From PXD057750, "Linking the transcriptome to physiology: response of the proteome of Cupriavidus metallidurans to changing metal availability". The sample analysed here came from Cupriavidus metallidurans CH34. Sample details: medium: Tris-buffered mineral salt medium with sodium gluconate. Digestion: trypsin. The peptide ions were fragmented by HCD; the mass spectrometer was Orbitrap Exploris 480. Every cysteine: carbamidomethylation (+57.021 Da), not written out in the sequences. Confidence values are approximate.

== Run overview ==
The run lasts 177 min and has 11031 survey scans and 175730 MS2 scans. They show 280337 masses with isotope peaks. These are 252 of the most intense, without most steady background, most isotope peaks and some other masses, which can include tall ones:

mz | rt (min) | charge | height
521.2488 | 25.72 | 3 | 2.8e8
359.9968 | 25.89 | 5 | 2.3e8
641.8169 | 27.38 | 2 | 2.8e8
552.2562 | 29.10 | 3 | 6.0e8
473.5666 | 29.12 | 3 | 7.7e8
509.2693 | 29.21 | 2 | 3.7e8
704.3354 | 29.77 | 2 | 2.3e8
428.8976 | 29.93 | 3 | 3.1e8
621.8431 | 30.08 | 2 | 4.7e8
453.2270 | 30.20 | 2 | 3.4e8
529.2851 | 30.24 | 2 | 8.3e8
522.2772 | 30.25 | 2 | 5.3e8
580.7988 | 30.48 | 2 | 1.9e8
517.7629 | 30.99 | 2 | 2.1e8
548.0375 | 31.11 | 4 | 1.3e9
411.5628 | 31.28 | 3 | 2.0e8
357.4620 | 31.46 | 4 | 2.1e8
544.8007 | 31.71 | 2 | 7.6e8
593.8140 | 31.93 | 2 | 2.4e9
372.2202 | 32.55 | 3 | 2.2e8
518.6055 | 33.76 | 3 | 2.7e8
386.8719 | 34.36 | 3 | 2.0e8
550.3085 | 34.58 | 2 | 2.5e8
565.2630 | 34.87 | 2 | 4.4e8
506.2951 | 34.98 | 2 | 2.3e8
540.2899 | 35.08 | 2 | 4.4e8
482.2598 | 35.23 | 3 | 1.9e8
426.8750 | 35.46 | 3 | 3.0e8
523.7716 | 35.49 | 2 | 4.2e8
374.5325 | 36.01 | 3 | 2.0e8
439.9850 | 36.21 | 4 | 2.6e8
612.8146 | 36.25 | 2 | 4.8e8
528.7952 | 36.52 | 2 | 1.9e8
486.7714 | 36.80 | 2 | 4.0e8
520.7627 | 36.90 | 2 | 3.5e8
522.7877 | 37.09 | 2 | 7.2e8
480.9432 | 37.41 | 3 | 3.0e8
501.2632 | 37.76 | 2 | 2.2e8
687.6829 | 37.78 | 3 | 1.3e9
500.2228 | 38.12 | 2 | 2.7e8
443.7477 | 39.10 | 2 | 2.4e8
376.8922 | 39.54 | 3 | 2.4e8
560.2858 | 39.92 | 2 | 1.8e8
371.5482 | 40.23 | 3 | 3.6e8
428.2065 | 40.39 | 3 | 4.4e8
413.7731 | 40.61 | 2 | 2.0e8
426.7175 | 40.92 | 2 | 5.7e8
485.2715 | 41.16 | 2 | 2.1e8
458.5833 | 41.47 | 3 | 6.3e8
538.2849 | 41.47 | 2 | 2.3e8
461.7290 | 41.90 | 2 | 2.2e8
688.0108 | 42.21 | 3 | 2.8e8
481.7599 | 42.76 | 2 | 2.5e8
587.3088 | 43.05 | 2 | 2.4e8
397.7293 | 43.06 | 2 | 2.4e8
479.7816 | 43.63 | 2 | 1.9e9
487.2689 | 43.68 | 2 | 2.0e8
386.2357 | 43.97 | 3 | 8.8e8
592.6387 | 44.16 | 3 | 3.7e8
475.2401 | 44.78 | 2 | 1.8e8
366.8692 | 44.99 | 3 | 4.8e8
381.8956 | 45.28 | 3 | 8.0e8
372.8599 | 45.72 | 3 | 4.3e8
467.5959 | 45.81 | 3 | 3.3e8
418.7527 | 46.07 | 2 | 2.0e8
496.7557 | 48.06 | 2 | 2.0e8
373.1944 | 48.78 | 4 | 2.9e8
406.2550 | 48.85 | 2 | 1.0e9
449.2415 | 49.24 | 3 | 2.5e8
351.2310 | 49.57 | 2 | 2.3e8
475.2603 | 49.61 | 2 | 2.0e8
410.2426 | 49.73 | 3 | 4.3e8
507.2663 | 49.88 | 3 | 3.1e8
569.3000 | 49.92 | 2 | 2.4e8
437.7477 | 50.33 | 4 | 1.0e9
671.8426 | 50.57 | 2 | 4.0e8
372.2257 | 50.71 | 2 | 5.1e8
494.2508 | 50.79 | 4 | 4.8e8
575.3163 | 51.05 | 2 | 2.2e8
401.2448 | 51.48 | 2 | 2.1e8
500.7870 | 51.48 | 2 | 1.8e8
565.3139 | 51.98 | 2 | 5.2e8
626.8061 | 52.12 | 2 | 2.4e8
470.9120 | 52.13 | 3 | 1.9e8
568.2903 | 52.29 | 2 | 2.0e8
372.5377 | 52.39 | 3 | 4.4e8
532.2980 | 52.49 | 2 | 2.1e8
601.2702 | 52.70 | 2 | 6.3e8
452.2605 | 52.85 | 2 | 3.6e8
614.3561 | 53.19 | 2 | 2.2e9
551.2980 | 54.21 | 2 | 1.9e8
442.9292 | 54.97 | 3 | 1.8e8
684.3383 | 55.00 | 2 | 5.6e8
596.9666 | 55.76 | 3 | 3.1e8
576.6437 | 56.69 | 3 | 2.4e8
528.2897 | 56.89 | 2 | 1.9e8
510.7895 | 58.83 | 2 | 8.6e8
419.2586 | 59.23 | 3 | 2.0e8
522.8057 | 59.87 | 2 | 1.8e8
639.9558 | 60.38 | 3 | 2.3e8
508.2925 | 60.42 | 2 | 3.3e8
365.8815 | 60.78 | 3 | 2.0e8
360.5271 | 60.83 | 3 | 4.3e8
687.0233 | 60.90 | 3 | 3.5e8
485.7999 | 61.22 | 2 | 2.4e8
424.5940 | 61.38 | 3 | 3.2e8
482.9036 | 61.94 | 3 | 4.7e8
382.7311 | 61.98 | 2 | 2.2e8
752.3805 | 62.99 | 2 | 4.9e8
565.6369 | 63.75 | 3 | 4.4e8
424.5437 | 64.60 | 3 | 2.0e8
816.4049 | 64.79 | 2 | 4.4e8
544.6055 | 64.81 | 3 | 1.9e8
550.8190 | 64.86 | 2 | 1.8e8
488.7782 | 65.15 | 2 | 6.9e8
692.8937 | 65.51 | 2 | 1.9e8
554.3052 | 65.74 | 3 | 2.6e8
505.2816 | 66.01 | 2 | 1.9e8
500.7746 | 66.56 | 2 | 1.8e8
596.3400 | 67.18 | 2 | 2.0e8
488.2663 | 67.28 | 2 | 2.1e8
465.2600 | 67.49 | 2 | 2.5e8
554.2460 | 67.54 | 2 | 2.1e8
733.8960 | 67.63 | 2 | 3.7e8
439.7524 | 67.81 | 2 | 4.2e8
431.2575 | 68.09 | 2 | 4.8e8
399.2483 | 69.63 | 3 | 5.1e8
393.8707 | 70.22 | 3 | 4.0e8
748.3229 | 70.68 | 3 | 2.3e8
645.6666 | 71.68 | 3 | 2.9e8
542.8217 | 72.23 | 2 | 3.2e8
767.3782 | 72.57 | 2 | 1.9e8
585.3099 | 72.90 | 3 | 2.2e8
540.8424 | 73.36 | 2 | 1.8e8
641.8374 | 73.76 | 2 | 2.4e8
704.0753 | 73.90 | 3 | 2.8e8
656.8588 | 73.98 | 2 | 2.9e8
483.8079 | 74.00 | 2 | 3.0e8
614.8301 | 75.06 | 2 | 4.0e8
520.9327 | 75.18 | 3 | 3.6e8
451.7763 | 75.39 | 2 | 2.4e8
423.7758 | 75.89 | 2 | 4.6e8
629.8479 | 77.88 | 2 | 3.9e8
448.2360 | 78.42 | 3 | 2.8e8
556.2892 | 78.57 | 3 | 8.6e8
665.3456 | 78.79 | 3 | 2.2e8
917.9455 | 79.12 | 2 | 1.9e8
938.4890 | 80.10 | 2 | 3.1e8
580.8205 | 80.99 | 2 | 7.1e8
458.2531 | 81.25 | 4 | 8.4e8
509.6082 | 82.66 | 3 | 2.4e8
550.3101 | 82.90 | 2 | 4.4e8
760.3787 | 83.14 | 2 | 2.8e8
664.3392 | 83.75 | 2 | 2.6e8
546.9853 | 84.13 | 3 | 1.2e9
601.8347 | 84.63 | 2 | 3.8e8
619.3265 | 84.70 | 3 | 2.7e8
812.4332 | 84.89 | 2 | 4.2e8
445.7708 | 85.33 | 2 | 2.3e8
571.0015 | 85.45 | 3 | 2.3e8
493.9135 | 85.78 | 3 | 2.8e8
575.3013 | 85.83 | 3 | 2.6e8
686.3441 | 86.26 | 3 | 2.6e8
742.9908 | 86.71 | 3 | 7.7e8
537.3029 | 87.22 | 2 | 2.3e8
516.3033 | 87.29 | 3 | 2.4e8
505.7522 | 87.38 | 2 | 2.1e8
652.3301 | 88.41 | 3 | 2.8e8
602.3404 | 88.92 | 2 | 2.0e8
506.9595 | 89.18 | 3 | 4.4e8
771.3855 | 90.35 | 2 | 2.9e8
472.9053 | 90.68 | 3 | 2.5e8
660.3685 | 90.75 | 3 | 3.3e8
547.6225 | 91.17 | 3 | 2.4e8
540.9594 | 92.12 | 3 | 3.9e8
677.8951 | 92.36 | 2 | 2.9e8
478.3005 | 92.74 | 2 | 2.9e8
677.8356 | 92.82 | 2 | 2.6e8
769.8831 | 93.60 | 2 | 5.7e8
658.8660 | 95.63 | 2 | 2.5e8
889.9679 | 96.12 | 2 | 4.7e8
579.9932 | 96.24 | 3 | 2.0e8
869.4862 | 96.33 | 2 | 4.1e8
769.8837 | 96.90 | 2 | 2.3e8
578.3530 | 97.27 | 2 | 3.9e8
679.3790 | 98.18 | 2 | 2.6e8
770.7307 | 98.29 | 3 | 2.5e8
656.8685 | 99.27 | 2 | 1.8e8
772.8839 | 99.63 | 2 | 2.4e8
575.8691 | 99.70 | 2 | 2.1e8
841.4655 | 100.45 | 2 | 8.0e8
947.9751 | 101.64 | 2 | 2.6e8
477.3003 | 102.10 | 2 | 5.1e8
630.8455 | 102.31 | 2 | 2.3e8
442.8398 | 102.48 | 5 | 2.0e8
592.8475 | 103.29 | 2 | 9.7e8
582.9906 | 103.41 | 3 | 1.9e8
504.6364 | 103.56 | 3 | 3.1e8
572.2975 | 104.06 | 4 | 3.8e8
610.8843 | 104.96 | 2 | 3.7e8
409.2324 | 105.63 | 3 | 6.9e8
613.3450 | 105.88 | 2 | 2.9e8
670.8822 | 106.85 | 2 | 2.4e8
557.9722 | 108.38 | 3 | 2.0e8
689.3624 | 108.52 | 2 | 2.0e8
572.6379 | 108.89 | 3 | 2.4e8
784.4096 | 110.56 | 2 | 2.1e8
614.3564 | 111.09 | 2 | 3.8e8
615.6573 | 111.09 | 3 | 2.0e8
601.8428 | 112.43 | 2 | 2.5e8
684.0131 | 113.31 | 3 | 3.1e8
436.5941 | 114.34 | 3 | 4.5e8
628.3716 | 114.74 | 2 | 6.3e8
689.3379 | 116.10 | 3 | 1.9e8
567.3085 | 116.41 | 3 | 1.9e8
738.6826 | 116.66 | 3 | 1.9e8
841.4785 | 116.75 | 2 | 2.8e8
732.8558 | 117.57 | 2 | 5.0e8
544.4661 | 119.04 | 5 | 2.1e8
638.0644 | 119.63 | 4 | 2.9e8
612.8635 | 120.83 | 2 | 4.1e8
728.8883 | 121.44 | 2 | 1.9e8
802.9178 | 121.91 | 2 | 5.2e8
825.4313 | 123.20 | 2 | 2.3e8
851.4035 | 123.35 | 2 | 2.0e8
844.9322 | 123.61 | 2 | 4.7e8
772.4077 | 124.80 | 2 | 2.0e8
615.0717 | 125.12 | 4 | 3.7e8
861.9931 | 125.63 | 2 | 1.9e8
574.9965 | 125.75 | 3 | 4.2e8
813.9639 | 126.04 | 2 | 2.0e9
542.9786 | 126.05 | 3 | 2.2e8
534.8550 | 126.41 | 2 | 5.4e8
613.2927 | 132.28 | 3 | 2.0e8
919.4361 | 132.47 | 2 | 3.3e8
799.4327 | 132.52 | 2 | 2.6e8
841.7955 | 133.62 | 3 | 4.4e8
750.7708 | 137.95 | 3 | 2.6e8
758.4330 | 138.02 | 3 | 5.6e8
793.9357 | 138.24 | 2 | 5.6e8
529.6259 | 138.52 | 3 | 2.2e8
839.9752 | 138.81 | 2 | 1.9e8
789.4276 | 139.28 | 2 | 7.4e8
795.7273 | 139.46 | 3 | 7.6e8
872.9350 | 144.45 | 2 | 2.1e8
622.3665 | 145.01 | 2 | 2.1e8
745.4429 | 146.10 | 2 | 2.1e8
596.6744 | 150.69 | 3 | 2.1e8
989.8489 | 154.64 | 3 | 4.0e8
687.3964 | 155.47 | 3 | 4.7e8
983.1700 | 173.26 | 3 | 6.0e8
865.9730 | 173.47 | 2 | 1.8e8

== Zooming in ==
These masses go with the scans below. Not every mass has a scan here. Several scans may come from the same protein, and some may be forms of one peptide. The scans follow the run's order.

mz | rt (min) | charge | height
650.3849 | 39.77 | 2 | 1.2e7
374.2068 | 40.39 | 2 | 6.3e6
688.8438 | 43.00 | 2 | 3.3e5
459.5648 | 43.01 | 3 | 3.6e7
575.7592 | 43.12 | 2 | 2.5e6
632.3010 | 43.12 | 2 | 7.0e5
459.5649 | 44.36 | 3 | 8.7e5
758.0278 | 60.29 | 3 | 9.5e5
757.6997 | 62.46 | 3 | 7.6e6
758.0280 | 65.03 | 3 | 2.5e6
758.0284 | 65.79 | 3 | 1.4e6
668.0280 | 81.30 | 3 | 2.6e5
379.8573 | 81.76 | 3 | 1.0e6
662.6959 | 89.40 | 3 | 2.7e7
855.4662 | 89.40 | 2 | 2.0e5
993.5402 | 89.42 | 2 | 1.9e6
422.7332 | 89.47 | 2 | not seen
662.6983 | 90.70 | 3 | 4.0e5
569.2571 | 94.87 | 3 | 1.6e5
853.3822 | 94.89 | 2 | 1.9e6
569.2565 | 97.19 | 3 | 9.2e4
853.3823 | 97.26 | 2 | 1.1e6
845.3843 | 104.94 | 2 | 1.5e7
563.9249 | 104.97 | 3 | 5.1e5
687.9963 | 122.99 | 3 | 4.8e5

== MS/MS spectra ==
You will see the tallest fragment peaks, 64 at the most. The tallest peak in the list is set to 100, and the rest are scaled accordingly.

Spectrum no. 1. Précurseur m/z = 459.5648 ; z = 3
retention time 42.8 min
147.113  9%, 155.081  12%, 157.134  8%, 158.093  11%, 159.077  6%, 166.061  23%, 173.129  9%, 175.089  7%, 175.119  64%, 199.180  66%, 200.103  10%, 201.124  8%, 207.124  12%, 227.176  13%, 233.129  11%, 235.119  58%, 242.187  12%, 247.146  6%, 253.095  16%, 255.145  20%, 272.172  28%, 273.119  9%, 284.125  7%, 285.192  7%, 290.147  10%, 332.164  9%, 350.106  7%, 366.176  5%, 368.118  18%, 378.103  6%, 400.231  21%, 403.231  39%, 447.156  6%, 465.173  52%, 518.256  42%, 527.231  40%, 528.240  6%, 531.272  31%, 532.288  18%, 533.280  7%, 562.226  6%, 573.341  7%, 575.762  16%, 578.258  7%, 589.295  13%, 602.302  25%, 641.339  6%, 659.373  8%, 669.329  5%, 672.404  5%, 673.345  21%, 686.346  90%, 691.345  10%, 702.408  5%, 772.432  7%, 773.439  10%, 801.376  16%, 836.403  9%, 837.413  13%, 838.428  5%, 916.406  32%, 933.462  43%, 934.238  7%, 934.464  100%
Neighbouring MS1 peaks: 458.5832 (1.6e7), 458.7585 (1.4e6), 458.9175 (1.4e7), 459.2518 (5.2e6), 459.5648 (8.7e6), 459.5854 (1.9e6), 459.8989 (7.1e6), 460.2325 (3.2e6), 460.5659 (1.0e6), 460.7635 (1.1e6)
Peptide call: ILPHDDPADIDR (prob. 0.99)
Source protein: Peptidase M20 dimerisation domain-containing protein (Rmet_3665, Q1LH39)
Peak labels: y1 175.119, y2 290.147, y3 403.231, y4 518.256, y5 589.295, y6 686.346, y7 801.376, y8 916.406, y9^2 527.231, y10^2 575.762, b2 227.176, b6 691.345, y1-NH3 158.093, y2-NH3 273.119, y6-NH3 669.329, a2 199.180, internal DPA 284.125, internal PHDD 465.173, internal PHDDP 562.226

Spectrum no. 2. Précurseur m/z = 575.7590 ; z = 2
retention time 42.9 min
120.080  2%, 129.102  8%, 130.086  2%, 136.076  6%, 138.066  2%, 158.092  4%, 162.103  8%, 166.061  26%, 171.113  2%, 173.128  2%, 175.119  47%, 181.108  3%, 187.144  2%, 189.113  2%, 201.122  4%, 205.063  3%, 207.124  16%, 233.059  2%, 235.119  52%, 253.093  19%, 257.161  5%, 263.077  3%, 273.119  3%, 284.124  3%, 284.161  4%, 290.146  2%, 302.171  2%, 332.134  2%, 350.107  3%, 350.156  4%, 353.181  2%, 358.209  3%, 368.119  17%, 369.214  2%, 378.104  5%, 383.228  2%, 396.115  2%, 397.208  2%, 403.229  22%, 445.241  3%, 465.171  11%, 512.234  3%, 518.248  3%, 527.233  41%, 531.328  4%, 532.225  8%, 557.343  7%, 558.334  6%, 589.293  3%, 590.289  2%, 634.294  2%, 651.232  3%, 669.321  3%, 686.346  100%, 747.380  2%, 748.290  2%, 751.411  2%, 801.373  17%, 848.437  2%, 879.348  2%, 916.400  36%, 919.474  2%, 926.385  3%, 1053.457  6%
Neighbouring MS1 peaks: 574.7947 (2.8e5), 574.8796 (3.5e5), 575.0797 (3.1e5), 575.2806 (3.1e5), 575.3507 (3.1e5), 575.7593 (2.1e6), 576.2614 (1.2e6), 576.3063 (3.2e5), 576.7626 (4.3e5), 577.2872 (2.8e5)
Relative to scan 1, this peptide measures about 226.17 Da lighter. The peaks in common include scan 1's y1, y2, y3, y5, y6, y7, y8 and y9^2. Shifted by that mass: scan 1's b6 to 465.171 (b4 here).
Peptide call: PHDDPADIDR (prob. 0.99)
Source protein: Peptidase M20 dimerisation domain-containing protein (Rmet_3665, Q1LH39)
Peak labels: y1 175.119, y2 290.146, y3 403.229, y5 589.293, y6 686.346, y7 801.373, y8 916.400, y9 1053.457, y9^2 527.233, b2 235.119, b4 465.171, b7 748.290, y1-NH3 158.092, y2-NH3 273.119, y6-NH3 669.321, b3-H2O 332.134, a2 207.124, internal HD 253.093, internal DPA 284.124, internal HDD 368.119, internal PADI 397.208, internal PADID 512.234

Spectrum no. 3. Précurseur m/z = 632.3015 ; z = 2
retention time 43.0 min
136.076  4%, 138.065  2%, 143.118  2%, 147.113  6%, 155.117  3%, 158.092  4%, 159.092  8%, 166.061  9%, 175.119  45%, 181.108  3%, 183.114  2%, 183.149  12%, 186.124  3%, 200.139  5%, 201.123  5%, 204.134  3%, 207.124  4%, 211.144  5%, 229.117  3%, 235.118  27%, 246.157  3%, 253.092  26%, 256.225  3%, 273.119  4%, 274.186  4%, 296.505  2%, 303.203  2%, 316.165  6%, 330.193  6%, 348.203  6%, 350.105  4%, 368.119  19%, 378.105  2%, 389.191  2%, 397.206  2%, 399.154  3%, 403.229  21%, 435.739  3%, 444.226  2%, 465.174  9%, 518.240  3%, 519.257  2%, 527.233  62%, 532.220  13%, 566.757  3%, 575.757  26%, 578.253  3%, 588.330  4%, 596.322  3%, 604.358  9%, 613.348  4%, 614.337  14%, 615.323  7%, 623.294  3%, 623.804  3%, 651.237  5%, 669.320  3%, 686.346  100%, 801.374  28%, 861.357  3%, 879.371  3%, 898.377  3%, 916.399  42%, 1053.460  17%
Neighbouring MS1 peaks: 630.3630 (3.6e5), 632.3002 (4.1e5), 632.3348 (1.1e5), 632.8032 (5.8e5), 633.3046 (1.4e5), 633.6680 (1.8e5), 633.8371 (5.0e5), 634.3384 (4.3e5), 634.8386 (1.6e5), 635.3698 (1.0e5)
Compared with scan 1, the neutral mass is about 113.08 Da lighter. Recurring here: scan 1's y1, y3, y6, y7, y8, y9^2 and y10^2. Shifted by that mass: that scan's b6 to 578.253 (b5 here).
Peptide call: LPHDDPADIDR (prob. 0.99)
Source protein: Peptidase M20 dimerisation domain-containing protein (Rmet_3665, Q1LH39)
Peak labels: y1 175.119, y3 403.229, y6 686.346, y7 801.374, y8 916.399, y9 1053.460, y9^2 527.233, y10^2 575.757, b2 211.144, b3 348.203, b5 578.253, y1-NH3 158.092, y2-NH3 273.119, y6-NH3 669.320, y10-H2O^2 566.757, b3-H2O 330.193, a2 183.149, parent-H2O^2 623.294, internal DI-CO 201.123, internal PH-CO 207.124, internal DI 229.117, internal PH 235.118, internal HD 253.092, internal HDD 368.119, internal PADI 397.206, internal DDPA 399.154, internal PHDD 465.174

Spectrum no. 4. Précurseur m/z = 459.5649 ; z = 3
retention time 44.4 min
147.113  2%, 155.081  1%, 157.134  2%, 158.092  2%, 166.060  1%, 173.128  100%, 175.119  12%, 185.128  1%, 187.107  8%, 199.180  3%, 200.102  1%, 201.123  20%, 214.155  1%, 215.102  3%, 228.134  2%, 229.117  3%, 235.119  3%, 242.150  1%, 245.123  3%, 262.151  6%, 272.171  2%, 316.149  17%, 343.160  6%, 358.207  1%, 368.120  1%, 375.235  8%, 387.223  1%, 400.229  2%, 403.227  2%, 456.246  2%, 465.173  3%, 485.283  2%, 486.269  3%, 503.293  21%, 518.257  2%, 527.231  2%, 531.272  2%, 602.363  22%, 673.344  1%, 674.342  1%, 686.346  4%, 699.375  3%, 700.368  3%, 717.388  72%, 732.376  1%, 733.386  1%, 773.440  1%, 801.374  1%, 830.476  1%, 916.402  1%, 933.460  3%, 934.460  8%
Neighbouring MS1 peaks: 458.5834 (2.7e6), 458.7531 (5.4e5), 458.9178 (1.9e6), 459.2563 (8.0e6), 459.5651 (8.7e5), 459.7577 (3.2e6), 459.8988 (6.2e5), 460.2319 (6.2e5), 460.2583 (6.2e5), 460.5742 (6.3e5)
Same precursor as scan 1, but 2 min later. Shared peaks include that scan's y1, y3, y4, y6, y7, y8 and y9^2.
Peptide call: ILPHDDPADIDR (prob. 0.90)
Source protein: Peptidase M20 dimerisation domain-containing protein (Rmet_3665, Q1LH39)
Peak labels: y1 175.119, y3 403.227, y4 518.257, y6 686.346, y7 801.374, y8 916.402, y9^2 527.231, y1-NH3 158.092, a2 199.180

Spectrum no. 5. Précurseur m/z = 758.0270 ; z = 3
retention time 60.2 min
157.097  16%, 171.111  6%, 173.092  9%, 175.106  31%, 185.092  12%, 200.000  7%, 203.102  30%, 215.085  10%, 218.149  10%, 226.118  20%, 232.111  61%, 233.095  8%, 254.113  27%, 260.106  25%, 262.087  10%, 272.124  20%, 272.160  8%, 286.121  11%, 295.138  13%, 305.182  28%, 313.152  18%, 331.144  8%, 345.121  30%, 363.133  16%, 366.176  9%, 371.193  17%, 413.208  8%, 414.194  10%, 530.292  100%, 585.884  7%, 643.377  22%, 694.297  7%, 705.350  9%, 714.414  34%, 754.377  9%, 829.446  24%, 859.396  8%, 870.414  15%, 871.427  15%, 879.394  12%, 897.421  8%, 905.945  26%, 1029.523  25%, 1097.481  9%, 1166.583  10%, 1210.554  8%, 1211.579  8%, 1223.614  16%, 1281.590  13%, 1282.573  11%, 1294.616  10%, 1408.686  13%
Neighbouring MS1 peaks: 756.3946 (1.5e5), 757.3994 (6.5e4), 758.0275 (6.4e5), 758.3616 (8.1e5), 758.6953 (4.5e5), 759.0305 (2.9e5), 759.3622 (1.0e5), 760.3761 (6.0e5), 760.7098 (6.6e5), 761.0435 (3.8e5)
Peptide call: TTCVATMVNAGHAEN[Deamidated]ALPQSAK (prob. 0.99)
Source protein: Peptidase M20 dimerisation domain-containing protein (Rmet_3665, Q1LH39)
Peak labels: y2 218.149, y3 305.182, y5 530.292, y6 643.377, y7 714.414, y8 829.446, y10 1029.523, y11 1166.583, y12 1223.614, y14 1408.686, y15^2 754.377, y17^2 870.414, y18^2 905.945, b2 203.102, b3 363.133, y18-NH3^2 897.421, b2-H2O 185.092, b3-H2O 345.121, a2 175.106, internal VA 171.111, internal AT 173.092, internal TM-H2O 215.085, internal PQ 226.118, internal CV-CO 232.111, internal TM 233.095, internal CV 260.106, internal TC 262.087, internal VAT 272.160, internal PQS-H2O 295.138, internal PQS 313.152, internal CVA 331.144

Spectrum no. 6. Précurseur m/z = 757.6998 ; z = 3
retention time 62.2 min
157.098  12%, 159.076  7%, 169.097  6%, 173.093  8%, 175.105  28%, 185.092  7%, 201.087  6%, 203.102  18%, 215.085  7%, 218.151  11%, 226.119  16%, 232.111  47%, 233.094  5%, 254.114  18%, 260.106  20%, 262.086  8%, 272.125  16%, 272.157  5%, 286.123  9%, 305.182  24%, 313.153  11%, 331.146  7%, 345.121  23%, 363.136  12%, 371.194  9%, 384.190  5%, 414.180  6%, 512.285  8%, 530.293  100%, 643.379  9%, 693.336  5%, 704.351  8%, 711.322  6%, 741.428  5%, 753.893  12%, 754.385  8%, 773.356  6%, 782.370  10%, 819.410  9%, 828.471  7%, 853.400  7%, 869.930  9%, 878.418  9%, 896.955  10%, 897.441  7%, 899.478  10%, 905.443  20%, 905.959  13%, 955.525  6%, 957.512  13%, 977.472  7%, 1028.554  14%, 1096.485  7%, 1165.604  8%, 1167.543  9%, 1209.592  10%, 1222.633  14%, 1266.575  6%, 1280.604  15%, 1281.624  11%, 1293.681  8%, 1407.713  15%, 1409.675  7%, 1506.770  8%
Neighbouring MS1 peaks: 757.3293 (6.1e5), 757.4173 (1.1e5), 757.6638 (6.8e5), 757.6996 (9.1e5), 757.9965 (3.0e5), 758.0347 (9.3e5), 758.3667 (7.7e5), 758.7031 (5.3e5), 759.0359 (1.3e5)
Relative to scan 5, the neutral mass is about 0.98 Da lighter. Shared peaks include scan 5's b2, b3, y2, y3, y5 and y6. Moved by the same mass: scan 5's y8 to 828.471, y10 to 1028.554, y11 to 1165.604, y12 to 1222.633, y14 to 1407.713.
Peptide call: TTCVATMVNAGHAENALPQSAK (prob. 0.99)
Source protein: Peptidase M20 dimerisation domain-containing protein (Rmet_3665, Q1LH39)
Peak labels: y2 218.151, y3 305.182, y5 530.293, y6 643.379, y8 828.471, y9 957.512, y10 1028.554, y11 1165.604, y12 1222.633, y14 1407.713, y14^2 704.351, y15 1506.770, y15^2 753.893, y16^2 819.410, y17^2 869.930, y18^2 905.443, b2 203.102, b3 363.136, y5-H2O 512.285, b2-H2O 185.092, b3-H2O 345.121, a2 175.105, internal SA 159.076, internal AT 173.093, internal AE 201.087, internal PQ 226.119, internal CV-CO 232.111, internal CV 260.106, internal TC 262.086, internal PQS 313.153, internal CVA 331.146, internal PQSA 384.190

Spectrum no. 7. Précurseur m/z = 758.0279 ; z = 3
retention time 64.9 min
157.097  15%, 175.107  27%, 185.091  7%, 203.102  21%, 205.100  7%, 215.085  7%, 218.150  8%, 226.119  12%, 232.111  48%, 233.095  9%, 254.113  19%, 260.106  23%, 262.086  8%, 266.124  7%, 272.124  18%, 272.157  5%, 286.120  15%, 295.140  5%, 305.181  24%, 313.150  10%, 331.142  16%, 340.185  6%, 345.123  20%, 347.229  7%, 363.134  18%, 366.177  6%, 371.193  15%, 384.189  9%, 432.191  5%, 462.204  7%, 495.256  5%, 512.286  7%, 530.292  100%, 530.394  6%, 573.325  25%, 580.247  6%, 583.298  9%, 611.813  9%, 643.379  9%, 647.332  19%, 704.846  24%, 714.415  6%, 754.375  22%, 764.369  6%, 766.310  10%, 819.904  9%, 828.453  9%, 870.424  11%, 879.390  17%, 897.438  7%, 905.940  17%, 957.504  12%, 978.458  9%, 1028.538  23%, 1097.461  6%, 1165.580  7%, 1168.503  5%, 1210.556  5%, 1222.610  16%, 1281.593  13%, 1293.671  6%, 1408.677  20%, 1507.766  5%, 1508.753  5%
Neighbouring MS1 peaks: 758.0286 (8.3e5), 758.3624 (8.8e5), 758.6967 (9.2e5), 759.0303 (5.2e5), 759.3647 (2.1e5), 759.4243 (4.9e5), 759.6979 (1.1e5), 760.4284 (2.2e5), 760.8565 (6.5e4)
Same precursor as scan 5, but 5 min later. A modification may sit on another residue here, which would move the fragments between the two sites. Recurring here: that scan's y3, y5, y6, y7, y14, y15^2, y17^2 and y18^2.
Peptide call: TTCVATMVN[Deamidated]AGHAENALPQSAK (prob. 0.99)
Source protein: Peptidase M20 dimerisation domain-containing protein (Rmet_3665, Q1LH39)
Peak labels: y2 218.150, y3 305.181, y5 530.292, y6 643.379, y7 714.415, y8 828.453, y9 957.504, y10 1028.538, y11 1165.580, y11^2 583.298, y12 1222.610, y12^2 611.813, y13 1293.671, y13^2 647.332, y14 1408.677, y14^2 704.846, y15 1507.766, y15^2 754.375, y16^2 819.904, y17^2 870.424, y18^2 905.940, b2 203.102, b3 363.134, b4 462.204, y5-H2O 512.286, y18-NH3^2 897.438, b2-H2O 185.091, b3-H2O 345.123, a2 175.107, internal TM-CO 205.100, internal TM-H2O 215.085, internal PQ 226.119, internal CV-CO 232.111, internal TM 233.095, internal CV 260.106, internal TC 262.086, internal AGH 266.124, internal PQS-H2O 295.140, internal PQS 313.150, internal CVA 331.142, internal PQSA 384.189, internal TCVA 432.191

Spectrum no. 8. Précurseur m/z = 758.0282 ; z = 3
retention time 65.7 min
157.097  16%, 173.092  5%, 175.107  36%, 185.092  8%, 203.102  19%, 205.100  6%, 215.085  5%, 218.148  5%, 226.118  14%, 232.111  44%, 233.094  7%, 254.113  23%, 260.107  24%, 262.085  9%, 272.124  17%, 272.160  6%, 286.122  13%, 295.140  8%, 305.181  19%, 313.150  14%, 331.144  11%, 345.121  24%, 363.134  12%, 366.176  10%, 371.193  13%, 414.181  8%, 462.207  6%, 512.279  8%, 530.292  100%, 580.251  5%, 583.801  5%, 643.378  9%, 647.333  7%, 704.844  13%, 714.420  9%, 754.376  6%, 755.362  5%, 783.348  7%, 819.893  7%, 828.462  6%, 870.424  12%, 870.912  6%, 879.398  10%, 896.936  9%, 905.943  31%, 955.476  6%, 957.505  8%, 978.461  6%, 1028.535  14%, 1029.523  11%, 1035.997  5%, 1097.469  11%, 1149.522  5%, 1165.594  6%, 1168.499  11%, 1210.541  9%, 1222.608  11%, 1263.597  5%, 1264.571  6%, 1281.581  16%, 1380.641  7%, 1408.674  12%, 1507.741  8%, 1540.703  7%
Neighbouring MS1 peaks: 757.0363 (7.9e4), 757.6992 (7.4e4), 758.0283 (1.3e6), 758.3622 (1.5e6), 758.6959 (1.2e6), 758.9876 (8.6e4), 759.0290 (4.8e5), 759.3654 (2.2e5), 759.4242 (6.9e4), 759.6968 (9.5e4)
The same precursor as scan 7. Shared peaks include that scan's y13^2, y14, y14^2, y15, y15^2, y16^2, y17^2 and y18^2.
Peptide call: TTCVATMVN[Deamidated]AGHAENALPQSAK (prob. 0.99)
Source protein: Peptidase M20 dimerisation domain-containing protein (Rmet_3665, Q1LH39)
Peak labels: y2 218.148, y3 305.181, y5 530.292, y6 643.378, y7 714.420, y8 828.462, y9 957.505, y10 1028.535, y11 1165.594, y12 1222.608, y13^2 647.333, y14 1408.674, y14^2 704.844, y15 1507.741, y15^2 754.376, y16^2 819.893, y17^2 870.424, y18^2 905.943, y19^2 955.476, b2 203.102, b3 363.134, b4 462.207, y5-H2O 512.279, y18-H2O^2 896.936, b2-H2O 185.092, b3-H2O 345.121, a2 175.107, internal AT 173.092, internal TM-CO 205.100, internal TM-H2O 215.085, internal PQ 226.118, internal CV-CO 232.111, internal TM 233.094, internal CV 260.107, internal TC 262.085, internal VAT 272.160, internal PQS-H2O 295.140, internal PQS 313.150, internal CVA 331.144

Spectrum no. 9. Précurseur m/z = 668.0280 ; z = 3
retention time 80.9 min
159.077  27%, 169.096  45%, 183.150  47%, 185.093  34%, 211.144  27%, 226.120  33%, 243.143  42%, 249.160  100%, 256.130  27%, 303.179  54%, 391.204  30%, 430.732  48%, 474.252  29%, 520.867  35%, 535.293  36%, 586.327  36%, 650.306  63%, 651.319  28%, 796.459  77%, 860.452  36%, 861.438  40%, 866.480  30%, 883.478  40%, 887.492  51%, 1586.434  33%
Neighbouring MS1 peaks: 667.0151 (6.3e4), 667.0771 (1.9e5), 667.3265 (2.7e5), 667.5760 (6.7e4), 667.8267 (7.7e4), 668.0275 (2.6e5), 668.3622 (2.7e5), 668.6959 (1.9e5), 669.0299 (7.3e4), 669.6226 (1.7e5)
Peptide call: YINKPLASPASPLDGALM[Oxidation]K (prob. 0.90)
Source protein: Peptidase M20 dimerisation domain-containing protein (Rmet_3665, Q1LH39)
Peak labels: y5 535.293, y6 650.306, y8 860.452, y8^2 430.732, y9^2 474.252, b3 391.204, b8 887.492, y8-CH4SO 796.459, a2 249.160, internal ASP 256.130

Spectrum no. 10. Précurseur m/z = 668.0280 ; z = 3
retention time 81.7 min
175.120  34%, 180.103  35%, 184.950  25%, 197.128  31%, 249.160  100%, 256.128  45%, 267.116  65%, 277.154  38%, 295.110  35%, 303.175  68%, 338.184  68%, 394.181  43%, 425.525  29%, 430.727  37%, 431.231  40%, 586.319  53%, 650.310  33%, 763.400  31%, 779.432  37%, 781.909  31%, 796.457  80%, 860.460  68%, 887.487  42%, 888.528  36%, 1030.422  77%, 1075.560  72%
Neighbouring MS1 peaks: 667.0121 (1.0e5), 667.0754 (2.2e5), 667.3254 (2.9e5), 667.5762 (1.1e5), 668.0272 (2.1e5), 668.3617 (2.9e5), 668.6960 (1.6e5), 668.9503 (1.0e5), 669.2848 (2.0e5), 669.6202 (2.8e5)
Same precursor as scan 9. Recurring here: that scan's b8, y6, y8 and y8^2.
Peptide call: YINKPLASPASPLDGALM[Oxidation]K (prob. 0.90)
Source protein: Peptidase M20 dimerisation domain-containing protein (Rmet_3665, Q1LH39)
Peak labels: y6 650.310, y7 763.400, y8 860.460, y8^2 430.727, b2 277.154, b8 887.487, y6-CH4SO 586.319, y8-CH4SO 796.457, a2 249.160, internal ASP 256.128, y8^2 13C 431.231

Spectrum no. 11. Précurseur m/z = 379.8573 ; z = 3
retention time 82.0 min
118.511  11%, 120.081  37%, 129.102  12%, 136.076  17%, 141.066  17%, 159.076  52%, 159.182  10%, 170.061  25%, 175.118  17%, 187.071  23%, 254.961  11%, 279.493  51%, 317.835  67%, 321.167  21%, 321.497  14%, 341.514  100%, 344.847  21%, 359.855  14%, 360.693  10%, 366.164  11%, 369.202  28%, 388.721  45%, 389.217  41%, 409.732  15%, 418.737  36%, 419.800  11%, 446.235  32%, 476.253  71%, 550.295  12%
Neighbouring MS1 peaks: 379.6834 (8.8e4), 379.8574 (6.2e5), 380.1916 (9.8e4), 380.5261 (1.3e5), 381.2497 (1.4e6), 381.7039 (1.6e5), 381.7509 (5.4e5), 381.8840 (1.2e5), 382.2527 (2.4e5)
Peptide call: unknown

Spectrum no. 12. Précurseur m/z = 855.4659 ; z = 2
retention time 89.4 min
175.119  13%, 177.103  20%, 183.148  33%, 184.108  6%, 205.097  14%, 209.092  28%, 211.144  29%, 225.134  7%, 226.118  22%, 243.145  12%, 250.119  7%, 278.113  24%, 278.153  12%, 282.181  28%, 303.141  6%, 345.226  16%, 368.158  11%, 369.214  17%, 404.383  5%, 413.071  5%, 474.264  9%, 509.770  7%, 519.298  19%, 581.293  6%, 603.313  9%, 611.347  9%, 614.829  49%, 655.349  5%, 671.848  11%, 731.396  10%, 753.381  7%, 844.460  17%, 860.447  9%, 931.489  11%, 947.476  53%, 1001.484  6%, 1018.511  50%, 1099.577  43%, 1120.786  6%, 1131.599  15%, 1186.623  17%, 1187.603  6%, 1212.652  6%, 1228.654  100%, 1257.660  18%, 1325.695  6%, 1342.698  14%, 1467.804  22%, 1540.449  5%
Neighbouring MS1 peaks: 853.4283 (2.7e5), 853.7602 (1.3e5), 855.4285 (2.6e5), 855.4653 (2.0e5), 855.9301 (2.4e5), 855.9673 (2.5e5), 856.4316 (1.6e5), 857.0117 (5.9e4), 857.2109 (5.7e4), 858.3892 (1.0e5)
Peptide call: NKPLASPASPLDGALMK (prob. 0.99)
Source protein: Peptidase M20 dimerisation domain-containing protein (Rmet_3665, Q1LH39)
Peak labels: y2 278.153, y5 519.298, y8 844.460, y9 931.489, y11 1099.577, y12 1186.623, y13 1257.660, y15 1467.804, b2 243.145, b6 611.347, b2-H2O 225.134, b2-NH3 226.118, internal PLA 282.181, internal PLAS 369.214, internal PASPLD 581.293

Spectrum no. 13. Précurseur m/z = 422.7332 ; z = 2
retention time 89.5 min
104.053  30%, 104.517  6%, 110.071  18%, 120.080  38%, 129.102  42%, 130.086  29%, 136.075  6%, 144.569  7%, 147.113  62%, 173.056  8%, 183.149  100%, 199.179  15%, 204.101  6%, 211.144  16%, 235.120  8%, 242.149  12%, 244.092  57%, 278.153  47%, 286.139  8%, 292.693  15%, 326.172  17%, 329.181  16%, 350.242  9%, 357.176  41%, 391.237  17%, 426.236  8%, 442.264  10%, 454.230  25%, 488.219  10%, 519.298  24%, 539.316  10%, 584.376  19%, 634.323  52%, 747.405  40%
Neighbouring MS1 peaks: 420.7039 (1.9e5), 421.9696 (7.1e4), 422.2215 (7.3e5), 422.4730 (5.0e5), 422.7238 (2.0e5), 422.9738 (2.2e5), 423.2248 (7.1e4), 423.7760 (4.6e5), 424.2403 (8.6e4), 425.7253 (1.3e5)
Peptide call: PLDGALMK (prob. 0.99)
Source protein: Peptidase M20 dimerisation domain-containing protein (Rmet_3665, Q1LH39)
Peak labels: y1 147.113, y2 278.153, y3 391.237, y5 519.298, y6 634.323, y7 747.405, b2 211.144, b3 326.172, b5 454.230, y1-H2O 129.102, y1-NH3 130.086, a2 183.149, a5 426.236, internal DG 173.056, internal GAL 242.149, internal DGA 244.092, internal LDG 286.139, internal LDGA 357.176, imm M 104.053

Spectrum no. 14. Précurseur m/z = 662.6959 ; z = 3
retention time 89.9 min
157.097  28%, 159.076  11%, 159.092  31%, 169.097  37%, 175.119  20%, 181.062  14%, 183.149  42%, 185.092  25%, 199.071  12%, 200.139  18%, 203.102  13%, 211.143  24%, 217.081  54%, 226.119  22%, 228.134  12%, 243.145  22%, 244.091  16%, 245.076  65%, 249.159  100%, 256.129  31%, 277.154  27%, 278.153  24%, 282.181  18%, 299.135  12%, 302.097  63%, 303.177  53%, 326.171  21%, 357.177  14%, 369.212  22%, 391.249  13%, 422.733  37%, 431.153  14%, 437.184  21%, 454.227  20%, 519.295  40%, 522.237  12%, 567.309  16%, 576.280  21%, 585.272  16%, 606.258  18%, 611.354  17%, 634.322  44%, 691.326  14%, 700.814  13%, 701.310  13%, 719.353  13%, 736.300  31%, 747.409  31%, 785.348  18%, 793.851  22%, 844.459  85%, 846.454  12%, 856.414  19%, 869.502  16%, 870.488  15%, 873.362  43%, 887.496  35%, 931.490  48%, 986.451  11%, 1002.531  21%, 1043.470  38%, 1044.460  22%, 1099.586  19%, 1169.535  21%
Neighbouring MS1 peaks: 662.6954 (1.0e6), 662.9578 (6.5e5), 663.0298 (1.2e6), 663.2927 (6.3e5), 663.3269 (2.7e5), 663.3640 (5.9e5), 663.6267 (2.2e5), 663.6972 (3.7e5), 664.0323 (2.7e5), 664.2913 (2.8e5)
Relative to scan 9, this peptide measures about 16.00 Da lighter. Recurring here: that scan's b8. Moved by the same mass, divided by the ion's charge: that scan's y6 to 634.322, y8 to 844.459, y8^2 to 422.733.
Peptide call: YINKPLASPASPLDGALMK (prob. 0.99)
Source protein: Peptidase M20 dimerisation domain-containing protein (Rmet_3665, Q1LH39)
Peak labels: y2 278.153, y6 634.322, y7 747.409, y8 844.459, y8^2 422.733, y9 931.490, y10 1002.531, y11 1099.586, b2 277.154, b4 519.295, b8 887.496, b17-NH3^2 846.454, a2 249.159, internal DGA 244.091, internal ASP 256.129, internal PLA 282.181, internal PLD 326.171, internal LDGA 357.177, internal PLAS 369.212, internal PLDGA 454.227, internal PLDGAL 567.309
Another precursor seems to contribute: DEGVWDELGLHCSANER (3+, m/z 662.96): y1 175.119, b2 245.076, b3 302.097, y6 736.300, y7 873.362, y8 986.451, y9 1043.470

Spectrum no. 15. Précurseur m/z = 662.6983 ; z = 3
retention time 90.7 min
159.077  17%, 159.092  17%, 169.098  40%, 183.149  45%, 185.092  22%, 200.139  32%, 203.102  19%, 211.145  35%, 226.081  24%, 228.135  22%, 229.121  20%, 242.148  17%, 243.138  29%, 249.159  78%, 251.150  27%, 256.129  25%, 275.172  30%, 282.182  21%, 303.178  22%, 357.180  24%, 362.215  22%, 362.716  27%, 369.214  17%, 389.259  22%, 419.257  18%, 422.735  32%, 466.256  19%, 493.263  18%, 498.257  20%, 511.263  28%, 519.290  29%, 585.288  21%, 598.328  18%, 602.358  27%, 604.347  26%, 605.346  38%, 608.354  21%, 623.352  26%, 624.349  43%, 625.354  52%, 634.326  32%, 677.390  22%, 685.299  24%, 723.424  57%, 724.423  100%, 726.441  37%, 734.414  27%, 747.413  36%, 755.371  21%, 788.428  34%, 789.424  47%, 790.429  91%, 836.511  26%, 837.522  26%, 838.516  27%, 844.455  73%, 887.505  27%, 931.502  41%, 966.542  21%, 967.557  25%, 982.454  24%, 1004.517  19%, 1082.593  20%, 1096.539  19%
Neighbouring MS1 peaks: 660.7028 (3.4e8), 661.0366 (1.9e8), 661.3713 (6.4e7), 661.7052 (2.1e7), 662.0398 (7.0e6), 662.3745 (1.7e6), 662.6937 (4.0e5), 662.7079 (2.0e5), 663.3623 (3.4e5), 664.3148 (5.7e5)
The same precursor as scan 14. The peaks in common include scan 14's b4, b8, y6, y7, y8, y8^2 and y9.
Peptide call: YINKPLASPASPLDGALMK (prob. 0.90)
Source protein: Peptidase M20 dimerisation domain-containing protein (Rmet_3665, Q1LH39)
Peak labels: y6 634.326, y7 747.413, y8 844.455, y8^2 422.735, y9 931.502, y9^2 466.256, b4 519.290, b8 887.505, b14^2 734.414, y10-NH3^2 493.263, y12-NH3^2 585.288, b4-H2O^2 251.150, b5-H2O 598.328, b9-H2O 966.542, b16-H2O^2 789.424, a2 249.159, internal ASP 256.129, internal PLA 282.182, internal LDGA 357.180, internal PLAS 369.214

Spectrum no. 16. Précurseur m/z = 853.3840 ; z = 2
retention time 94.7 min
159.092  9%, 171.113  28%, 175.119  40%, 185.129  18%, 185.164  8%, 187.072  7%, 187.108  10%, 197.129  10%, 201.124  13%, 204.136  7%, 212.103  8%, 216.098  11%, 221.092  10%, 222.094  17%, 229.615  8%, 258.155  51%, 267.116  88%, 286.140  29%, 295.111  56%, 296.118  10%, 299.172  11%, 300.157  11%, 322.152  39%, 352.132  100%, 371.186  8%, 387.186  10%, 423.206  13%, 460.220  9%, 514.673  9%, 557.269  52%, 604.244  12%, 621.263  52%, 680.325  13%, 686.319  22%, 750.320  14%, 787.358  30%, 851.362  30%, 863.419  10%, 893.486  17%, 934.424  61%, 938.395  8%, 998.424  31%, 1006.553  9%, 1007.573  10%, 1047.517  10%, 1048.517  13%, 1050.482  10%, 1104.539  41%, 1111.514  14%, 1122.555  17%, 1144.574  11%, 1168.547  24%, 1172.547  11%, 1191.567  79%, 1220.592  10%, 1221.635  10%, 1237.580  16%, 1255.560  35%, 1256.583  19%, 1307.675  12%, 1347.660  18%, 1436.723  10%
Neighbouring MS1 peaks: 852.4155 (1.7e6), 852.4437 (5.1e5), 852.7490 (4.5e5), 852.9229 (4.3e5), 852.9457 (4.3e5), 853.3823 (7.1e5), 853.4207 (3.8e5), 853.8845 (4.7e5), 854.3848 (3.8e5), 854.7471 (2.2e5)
Peptide call: MYGVSGLFTEPSDM[Oxidation]R (prob. 0.99)
Source protein: Peptidase M20 dimerisation domain-containing protein (Rmet_3665, Q1LH39)
Peak labels: y1 175.119, y2 322.152, y5 621.263, y6 750.320, y7 851.362, y8 998.424, y9 1111.514, y10 1168.547, y11 1255.560, b2 295.111, b3 352.132, y2-CH4SO 258.155, y5-CH4SO 557.269, y5-NH3 604.244, y7-CH4SO 787.358, y8-CH4SO 934.424, y11-CH4SO 1191.567, y13-CH4SO 1347.660, a2 267.116

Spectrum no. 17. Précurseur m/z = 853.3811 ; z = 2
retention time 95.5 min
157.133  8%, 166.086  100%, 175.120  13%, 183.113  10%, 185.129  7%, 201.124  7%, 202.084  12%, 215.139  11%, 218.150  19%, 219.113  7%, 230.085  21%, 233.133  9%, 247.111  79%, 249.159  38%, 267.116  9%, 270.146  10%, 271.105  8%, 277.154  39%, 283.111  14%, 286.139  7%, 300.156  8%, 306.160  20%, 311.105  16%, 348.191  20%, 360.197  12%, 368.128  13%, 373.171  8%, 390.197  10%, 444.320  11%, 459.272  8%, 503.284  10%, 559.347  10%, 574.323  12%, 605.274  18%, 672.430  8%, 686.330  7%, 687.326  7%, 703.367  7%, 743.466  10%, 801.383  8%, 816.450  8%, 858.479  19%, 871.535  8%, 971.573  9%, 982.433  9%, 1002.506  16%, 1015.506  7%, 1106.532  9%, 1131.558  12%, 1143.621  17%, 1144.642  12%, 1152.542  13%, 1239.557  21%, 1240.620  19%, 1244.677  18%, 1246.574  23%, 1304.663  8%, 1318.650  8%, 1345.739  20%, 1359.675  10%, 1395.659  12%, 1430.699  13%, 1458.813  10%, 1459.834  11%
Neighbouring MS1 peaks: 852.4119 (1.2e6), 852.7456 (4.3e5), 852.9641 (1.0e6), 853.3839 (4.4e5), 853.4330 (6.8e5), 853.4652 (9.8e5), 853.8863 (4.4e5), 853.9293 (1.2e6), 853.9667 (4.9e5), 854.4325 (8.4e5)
Peptide call: M[Oxidation]YGVSGLFTEPSDMR (prob. 0.99)
Source protein: Peptidase M20 dimerisation domain-containing protein (Rmet_3665, Q1LH39)
Peak labels: y1 175.120, y2 306.160, y5 605.274, y8 982.433, y10 1152.542, y11 1239.557, y13 1395.659, b2 311.105, b3 368.128, a2 283.111
Another precursor seems to contribute: VM[Oxidation]ITTGSQQALDLIAK (2+, m/z 852.96): y2 218.150, b2 247.111, b3 360.197, y4 444.320, y5 559.347, y6 672.430, y7 743.466, y13 1345.739, y14 1458.813

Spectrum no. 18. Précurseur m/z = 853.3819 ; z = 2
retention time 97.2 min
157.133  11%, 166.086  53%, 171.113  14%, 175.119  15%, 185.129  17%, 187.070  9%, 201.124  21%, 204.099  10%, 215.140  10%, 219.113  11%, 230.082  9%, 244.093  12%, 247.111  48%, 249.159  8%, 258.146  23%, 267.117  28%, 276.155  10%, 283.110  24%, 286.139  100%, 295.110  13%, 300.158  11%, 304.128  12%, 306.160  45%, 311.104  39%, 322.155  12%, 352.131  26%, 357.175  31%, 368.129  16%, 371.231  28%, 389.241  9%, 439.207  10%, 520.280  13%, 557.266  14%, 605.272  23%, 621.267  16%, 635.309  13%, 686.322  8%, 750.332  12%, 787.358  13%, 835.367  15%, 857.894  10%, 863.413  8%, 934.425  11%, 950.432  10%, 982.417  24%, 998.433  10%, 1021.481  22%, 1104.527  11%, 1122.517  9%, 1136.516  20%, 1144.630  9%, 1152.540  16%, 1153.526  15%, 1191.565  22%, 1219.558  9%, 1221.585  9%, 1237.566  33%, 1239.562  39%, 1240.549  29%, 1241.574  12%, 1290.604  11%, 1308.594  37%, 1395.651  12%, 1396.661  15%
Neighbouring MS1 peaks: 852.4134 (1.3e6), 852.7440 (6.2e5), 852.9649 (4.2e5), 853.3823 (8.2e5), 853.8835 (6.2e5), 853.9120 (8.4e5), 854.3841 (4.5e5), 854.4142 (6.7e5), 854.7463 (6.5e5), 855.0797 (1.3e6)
Same precursor as scan 17, but 2 min later. The peaks in common include scan 17's b3, y1, y2, y5, y8, y10, y11 and y13.
Peptide call: M[Oxidation]YGVSGLFTEPSDMR (prob. 0.99)
Source protein: Peptidase M20 dimerisation domain-containing protein (Rmet_3665, Q1LH39)
Peak labels: y1 175.119, y2 306.160, y5 605.272, y7 835.367, y8 982.417, y10 1152.540, y11 1239.562, y13 1395.651, b2 311.104, b3 368.129, b3-CH4SO 304.128, b12-CH4SO 1221.585, a2 283.110, internal SGL 258.146, y13 13C 1396.661
Another precursor seems to contribute: LGDIATDGTLDDMIEK (2+, m/z 853.91): b2 171.113, y2 276.155, b3 286.139, y3 389.241, y4 520.280, y5 635.309, y6 750.332, y10 1136.516, y11 1237.566, y12 1308.594

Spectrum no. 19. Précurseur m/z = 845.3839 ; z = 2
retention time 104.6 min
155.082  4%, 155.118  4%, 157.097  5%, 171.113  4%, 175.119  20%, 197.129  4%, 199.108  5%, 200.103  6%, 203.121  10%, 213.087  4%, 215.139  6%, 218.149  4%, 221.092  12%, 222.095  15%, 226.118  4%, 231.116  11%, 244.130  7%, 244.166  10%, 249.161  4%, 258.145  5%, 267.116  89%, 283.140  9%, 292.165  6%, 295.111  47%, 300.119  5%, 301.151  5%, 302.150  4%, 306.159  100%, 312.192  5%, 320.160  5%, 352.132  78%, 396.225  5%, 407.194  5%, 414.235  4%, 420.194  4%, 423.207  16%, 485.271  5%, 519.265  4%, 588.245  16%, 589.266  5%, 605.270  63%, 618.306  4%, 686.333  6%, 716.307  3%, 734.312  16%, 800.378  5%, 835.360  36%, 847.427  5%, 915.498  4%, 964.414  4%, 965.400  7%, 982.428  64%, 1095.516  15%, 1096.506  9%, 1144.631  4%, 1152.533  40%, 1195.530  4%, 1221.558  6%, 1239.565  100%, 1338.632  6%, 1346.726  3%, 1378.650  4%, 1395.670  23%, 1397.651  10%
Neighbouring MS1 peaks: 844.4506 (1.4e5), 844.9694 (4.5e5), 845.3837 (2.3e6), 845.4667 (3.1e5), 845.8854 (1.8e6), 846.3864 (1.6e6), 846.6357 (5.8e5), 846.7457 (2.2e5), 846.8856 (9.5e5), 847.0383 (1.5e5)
Against scan 17, this peptide measures about 15.99 Da lighter. Recurring here: that scan's y1, y2, y5, y8, y10 and y11. Moved by the same mass: scan 17's b2 to 295.111, b3 to 352.132.
Peptide call: MYGVSGLFTEPSDMR (prob. 0.99)
Source protein: Peptidase M20 dimerisation domain-containing protein (Rmet_3665, Q1LH39)
Peak labels: y1 175.119, y2 306.159, y5 605.270, y6 734.312, y7 835.360, y8 982.428, y9 1095.516, y10 1152.533, y11 1239.565, y12 1338.632, b2 295.111, b3 352.132, y5-NH3 588.245, y6-H2O 716.307, y8-H2O 964.414, y8-NH3 965.400, y11-H2O 1221.558, a2 267.116, internal GV 157.097, internal GL 171.113, internal YG 221.092, internal GVS-H2O 226.118, internal GVS 244.130, internal SGL 258.145, internal PSD 300.119, internal GVSG 301.151, internal YGV 320.160, internal YGVS 407.194

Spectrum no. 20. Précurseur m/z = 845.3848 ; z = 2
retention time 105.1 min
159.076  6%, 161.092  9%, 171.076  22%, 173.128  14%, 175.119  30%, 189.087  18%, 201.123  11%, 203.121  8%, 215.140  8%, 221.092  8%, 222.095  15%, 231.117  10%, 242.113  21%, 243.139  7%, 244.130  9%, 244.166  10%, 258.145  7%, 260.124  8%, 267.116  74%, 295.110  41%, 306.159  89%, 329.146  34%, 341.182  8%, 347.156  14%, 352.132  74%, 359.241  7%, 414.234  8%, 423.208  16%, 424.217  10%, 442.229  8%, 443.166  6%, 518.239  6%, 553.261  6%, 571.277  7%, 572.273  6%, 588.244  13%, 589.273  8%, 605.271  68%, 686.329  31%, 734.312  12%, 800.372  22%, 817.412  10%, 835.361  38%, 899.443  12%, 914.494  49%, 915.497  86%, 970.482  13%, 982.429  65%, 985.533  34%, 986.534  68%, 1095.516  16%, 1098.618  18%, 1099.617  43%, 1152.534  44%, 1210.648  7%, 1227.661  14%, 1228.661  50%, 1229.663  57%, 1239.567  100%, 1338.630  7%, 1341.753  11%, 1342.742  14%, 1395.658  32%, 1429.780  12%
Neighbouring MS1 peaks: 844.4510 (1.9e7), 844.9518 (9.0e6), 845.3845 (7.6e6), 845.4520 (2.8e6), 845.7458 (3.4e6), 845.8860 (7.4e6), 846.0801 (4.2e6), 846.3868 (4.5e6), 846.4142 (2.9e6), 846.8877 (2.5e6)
Same precursor as scan 19 and at about the same time. Recurring here: that scan's y5, y6, y7, y8, y9, y10, y11 and y12.
Peptide call: MYGVSGLFTEPSDMR (prob. 0.99)
Source protein: Peptidase M20 dimerisation domain-containing protein (Rmet_3665, Q1LH39)
Peak labels: y1 175.119, y2 306.159, y5 605.271, y6 734.312, y7 835.361, y8 982.429, y9 1095.516, y10 1152.534, y11 1239.567, y12 1338.630, y13 1395.658, b2 295.110, b3 352.132, y5-NH3 588.244, a2 267.116, internal YG 221.092, internal GVS 244.130, internal SGL 258.145
Another precursor seems to contribute: AAPDGYTIGISTVSTMAVNPACNPK (3+, m/z 845.75): y2 244.166, y4 518.239, y5 589.273, y6 686.329, y7 800.372, y8 899.443, y9 970.482

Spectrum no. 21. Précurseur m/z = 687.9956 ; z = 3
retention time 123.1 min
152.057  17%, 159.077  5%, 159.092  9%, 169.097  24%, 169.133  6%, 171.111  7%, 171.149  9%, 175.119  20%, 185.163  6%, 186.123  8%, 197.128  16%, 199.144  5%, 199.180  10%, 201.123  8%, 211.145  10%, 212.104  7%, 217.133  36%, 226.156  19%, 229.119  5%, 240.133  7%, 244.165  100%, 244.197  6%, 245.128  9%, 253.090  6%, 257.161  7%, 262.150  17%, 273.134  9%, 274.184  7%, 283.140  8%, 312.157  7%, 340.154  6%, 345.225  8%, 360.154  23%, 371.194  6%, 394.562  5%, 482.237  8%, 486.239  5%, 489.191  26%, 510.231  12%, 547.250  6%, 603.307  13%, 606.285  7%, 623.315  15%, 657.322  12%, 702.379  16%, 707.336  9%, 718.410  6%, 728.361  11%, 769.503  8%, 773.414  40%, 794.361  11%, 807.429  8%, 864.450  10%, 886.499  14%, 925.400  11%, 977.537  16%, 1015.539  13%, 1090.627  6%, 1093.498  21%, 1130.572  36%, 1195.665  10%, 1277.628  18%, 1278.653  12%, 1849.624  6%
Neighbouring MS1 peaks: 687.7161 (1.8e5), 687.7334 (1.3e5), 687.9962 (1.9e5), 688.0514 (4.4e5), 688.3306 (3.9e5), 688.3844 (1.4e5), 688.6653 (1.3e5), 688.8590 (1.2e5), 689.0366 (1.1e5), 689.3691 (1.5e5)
Peptide call: QMWDVPVIPAMSTGATDSR (prob. 0.90)
Source protein: Peptidase M20 dimerisation domain-containing protein (Rmet_3665, Q1LH39)
Peak labels: y1 175.119, y2 262.150, y6 606.285, y7 707.336, y8 794.361, y9 925.400, y11 1093.498, y11^2 547.250, y2-NH3 245.128, y3-NH3 360.154, imm W 159.092

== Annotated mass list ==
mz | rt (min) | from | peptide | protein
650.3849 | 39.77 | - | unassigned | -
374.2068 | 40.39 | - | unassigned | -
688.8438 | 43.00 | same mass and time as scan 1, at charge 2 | ILPHDDPADIDR | Peptidase M20 dimerisation domain-containing protein (Q1LH39)
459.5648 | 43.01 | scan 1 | ILPHDDPADIDR | Peptidase M20 dimerisation domain-containing protein (Q1LH39)
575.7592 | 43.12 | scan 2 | PHDDPADIDR | Peptidase M20 dimerisation domain-containing protein (Q1LH39)
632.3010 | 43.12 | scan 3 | LPHDDPADIDR | Peptidase M20 dimerisation domain-containing protein (Q1LH39)
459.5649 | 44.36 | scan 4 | ILPHDDPADIDR | Peptidase M20 dimerisation domain-containing protein (Q1LH39)
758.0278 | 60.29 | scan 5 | TTCVATMVNAGHAEN[Deamidated]ALPQSAK | Peptidase M20 dimerisation domain-containing protein (Q1LH39)
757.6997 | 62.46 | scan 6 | TTCVATMVNAGHAENALPQSAK | Peptidase M20 dimerisation domain-containing protein (Q1LH39)
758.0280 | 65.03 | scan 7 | TTCVATMVN[Deamidated]AGHAENALPQSAK | Peptidase M20 dimerisation domain-containing protein (Q1LH39)
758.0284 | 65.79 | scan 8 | TTCVATMVN[Deamidated]AGHAENALPQSAK | Peptidase M20 dimerisation domain-containing protein (Q1LH39)
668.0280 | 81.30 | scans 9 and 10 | YINKPLASPASPLDGALM[Oxidation]K | Peptidase M20 dimerisation domain-containing protein (Q1LH39)
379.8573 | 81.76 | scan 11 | unassigned | -
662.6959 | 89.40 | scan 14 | YINKPLASPASPLDGALMK | Peptidase M20 dimerisation domain-containing protein (Q1LH39)
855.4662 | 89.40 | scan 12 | NKPLASPASPLDGALMK | Peptidase M20 dimerisation domain-containing protein (Q1LH39)
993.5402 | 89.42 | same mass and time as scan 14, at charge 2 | YINKPLASPASPLDGALMK | Peptidase M20 dimerisation domain-containing protein (Q1LH39)
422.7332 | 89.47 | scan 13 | PLDGALMK | Peptidase M20 dimerisation domain-containing protein (Q1LH39)
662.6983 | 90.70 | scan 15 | YINKPLASPASPLDGALMK | Peptidase M20 dimerisation domain-containing protein (Q1LH39)
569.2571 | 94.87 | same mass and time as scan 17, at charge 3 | M[Oxidation]YGVSGLFTEPSDMR | Peptidase M20 dimerisation domain-containing protein (Q1LH39)
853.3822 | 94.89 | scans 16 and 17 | MYGVSGLFTEPSDM[Oxidation]R | Peptidase M20 dimerisation domain-containing protein (Q1LH39)
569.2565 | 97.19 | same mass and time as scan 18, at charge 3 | M[Oxidation]YGVSGLFTEPSDMR | Peptidase M20 dimerisation domain-containing protein (Q1LH39)
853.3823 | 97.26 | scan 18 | M[Oxidation]YGVSGLFTEPSDMR | Peptidase M20 dimerisation domain-containing protein (Q1LH39)
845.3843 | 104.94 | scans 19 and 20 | MYGVSGLFTEPSDMR | Peptidase M20 dimerisation domain-containing protein (Q1LH39)
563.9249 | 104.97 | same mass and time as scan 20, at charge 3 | MYGVSGLFTEPSDMR | Peptidase M20 dimerisation domain-containing protein (Q1LH39)
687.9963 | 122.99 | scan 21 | QMWDVPVIPAMSTGATDSR | Peptidase M20 dimerisation domain-containing protein (Q1LH39)

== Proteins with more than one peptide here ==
- Scans 1, 2, 3, 4, 5, 6, 7, 8, 9, 10, 12, 13, 14, 15, 16, 17, 18, 19, 20 and 21: 9 peptides of Peptidase M20 dimerisation domain-containing protein (Rmet_3665, Q1LH39). These scans cover residues 328-349, 356-367, 382-400, 408-426 and 435-449 of its 478 residues.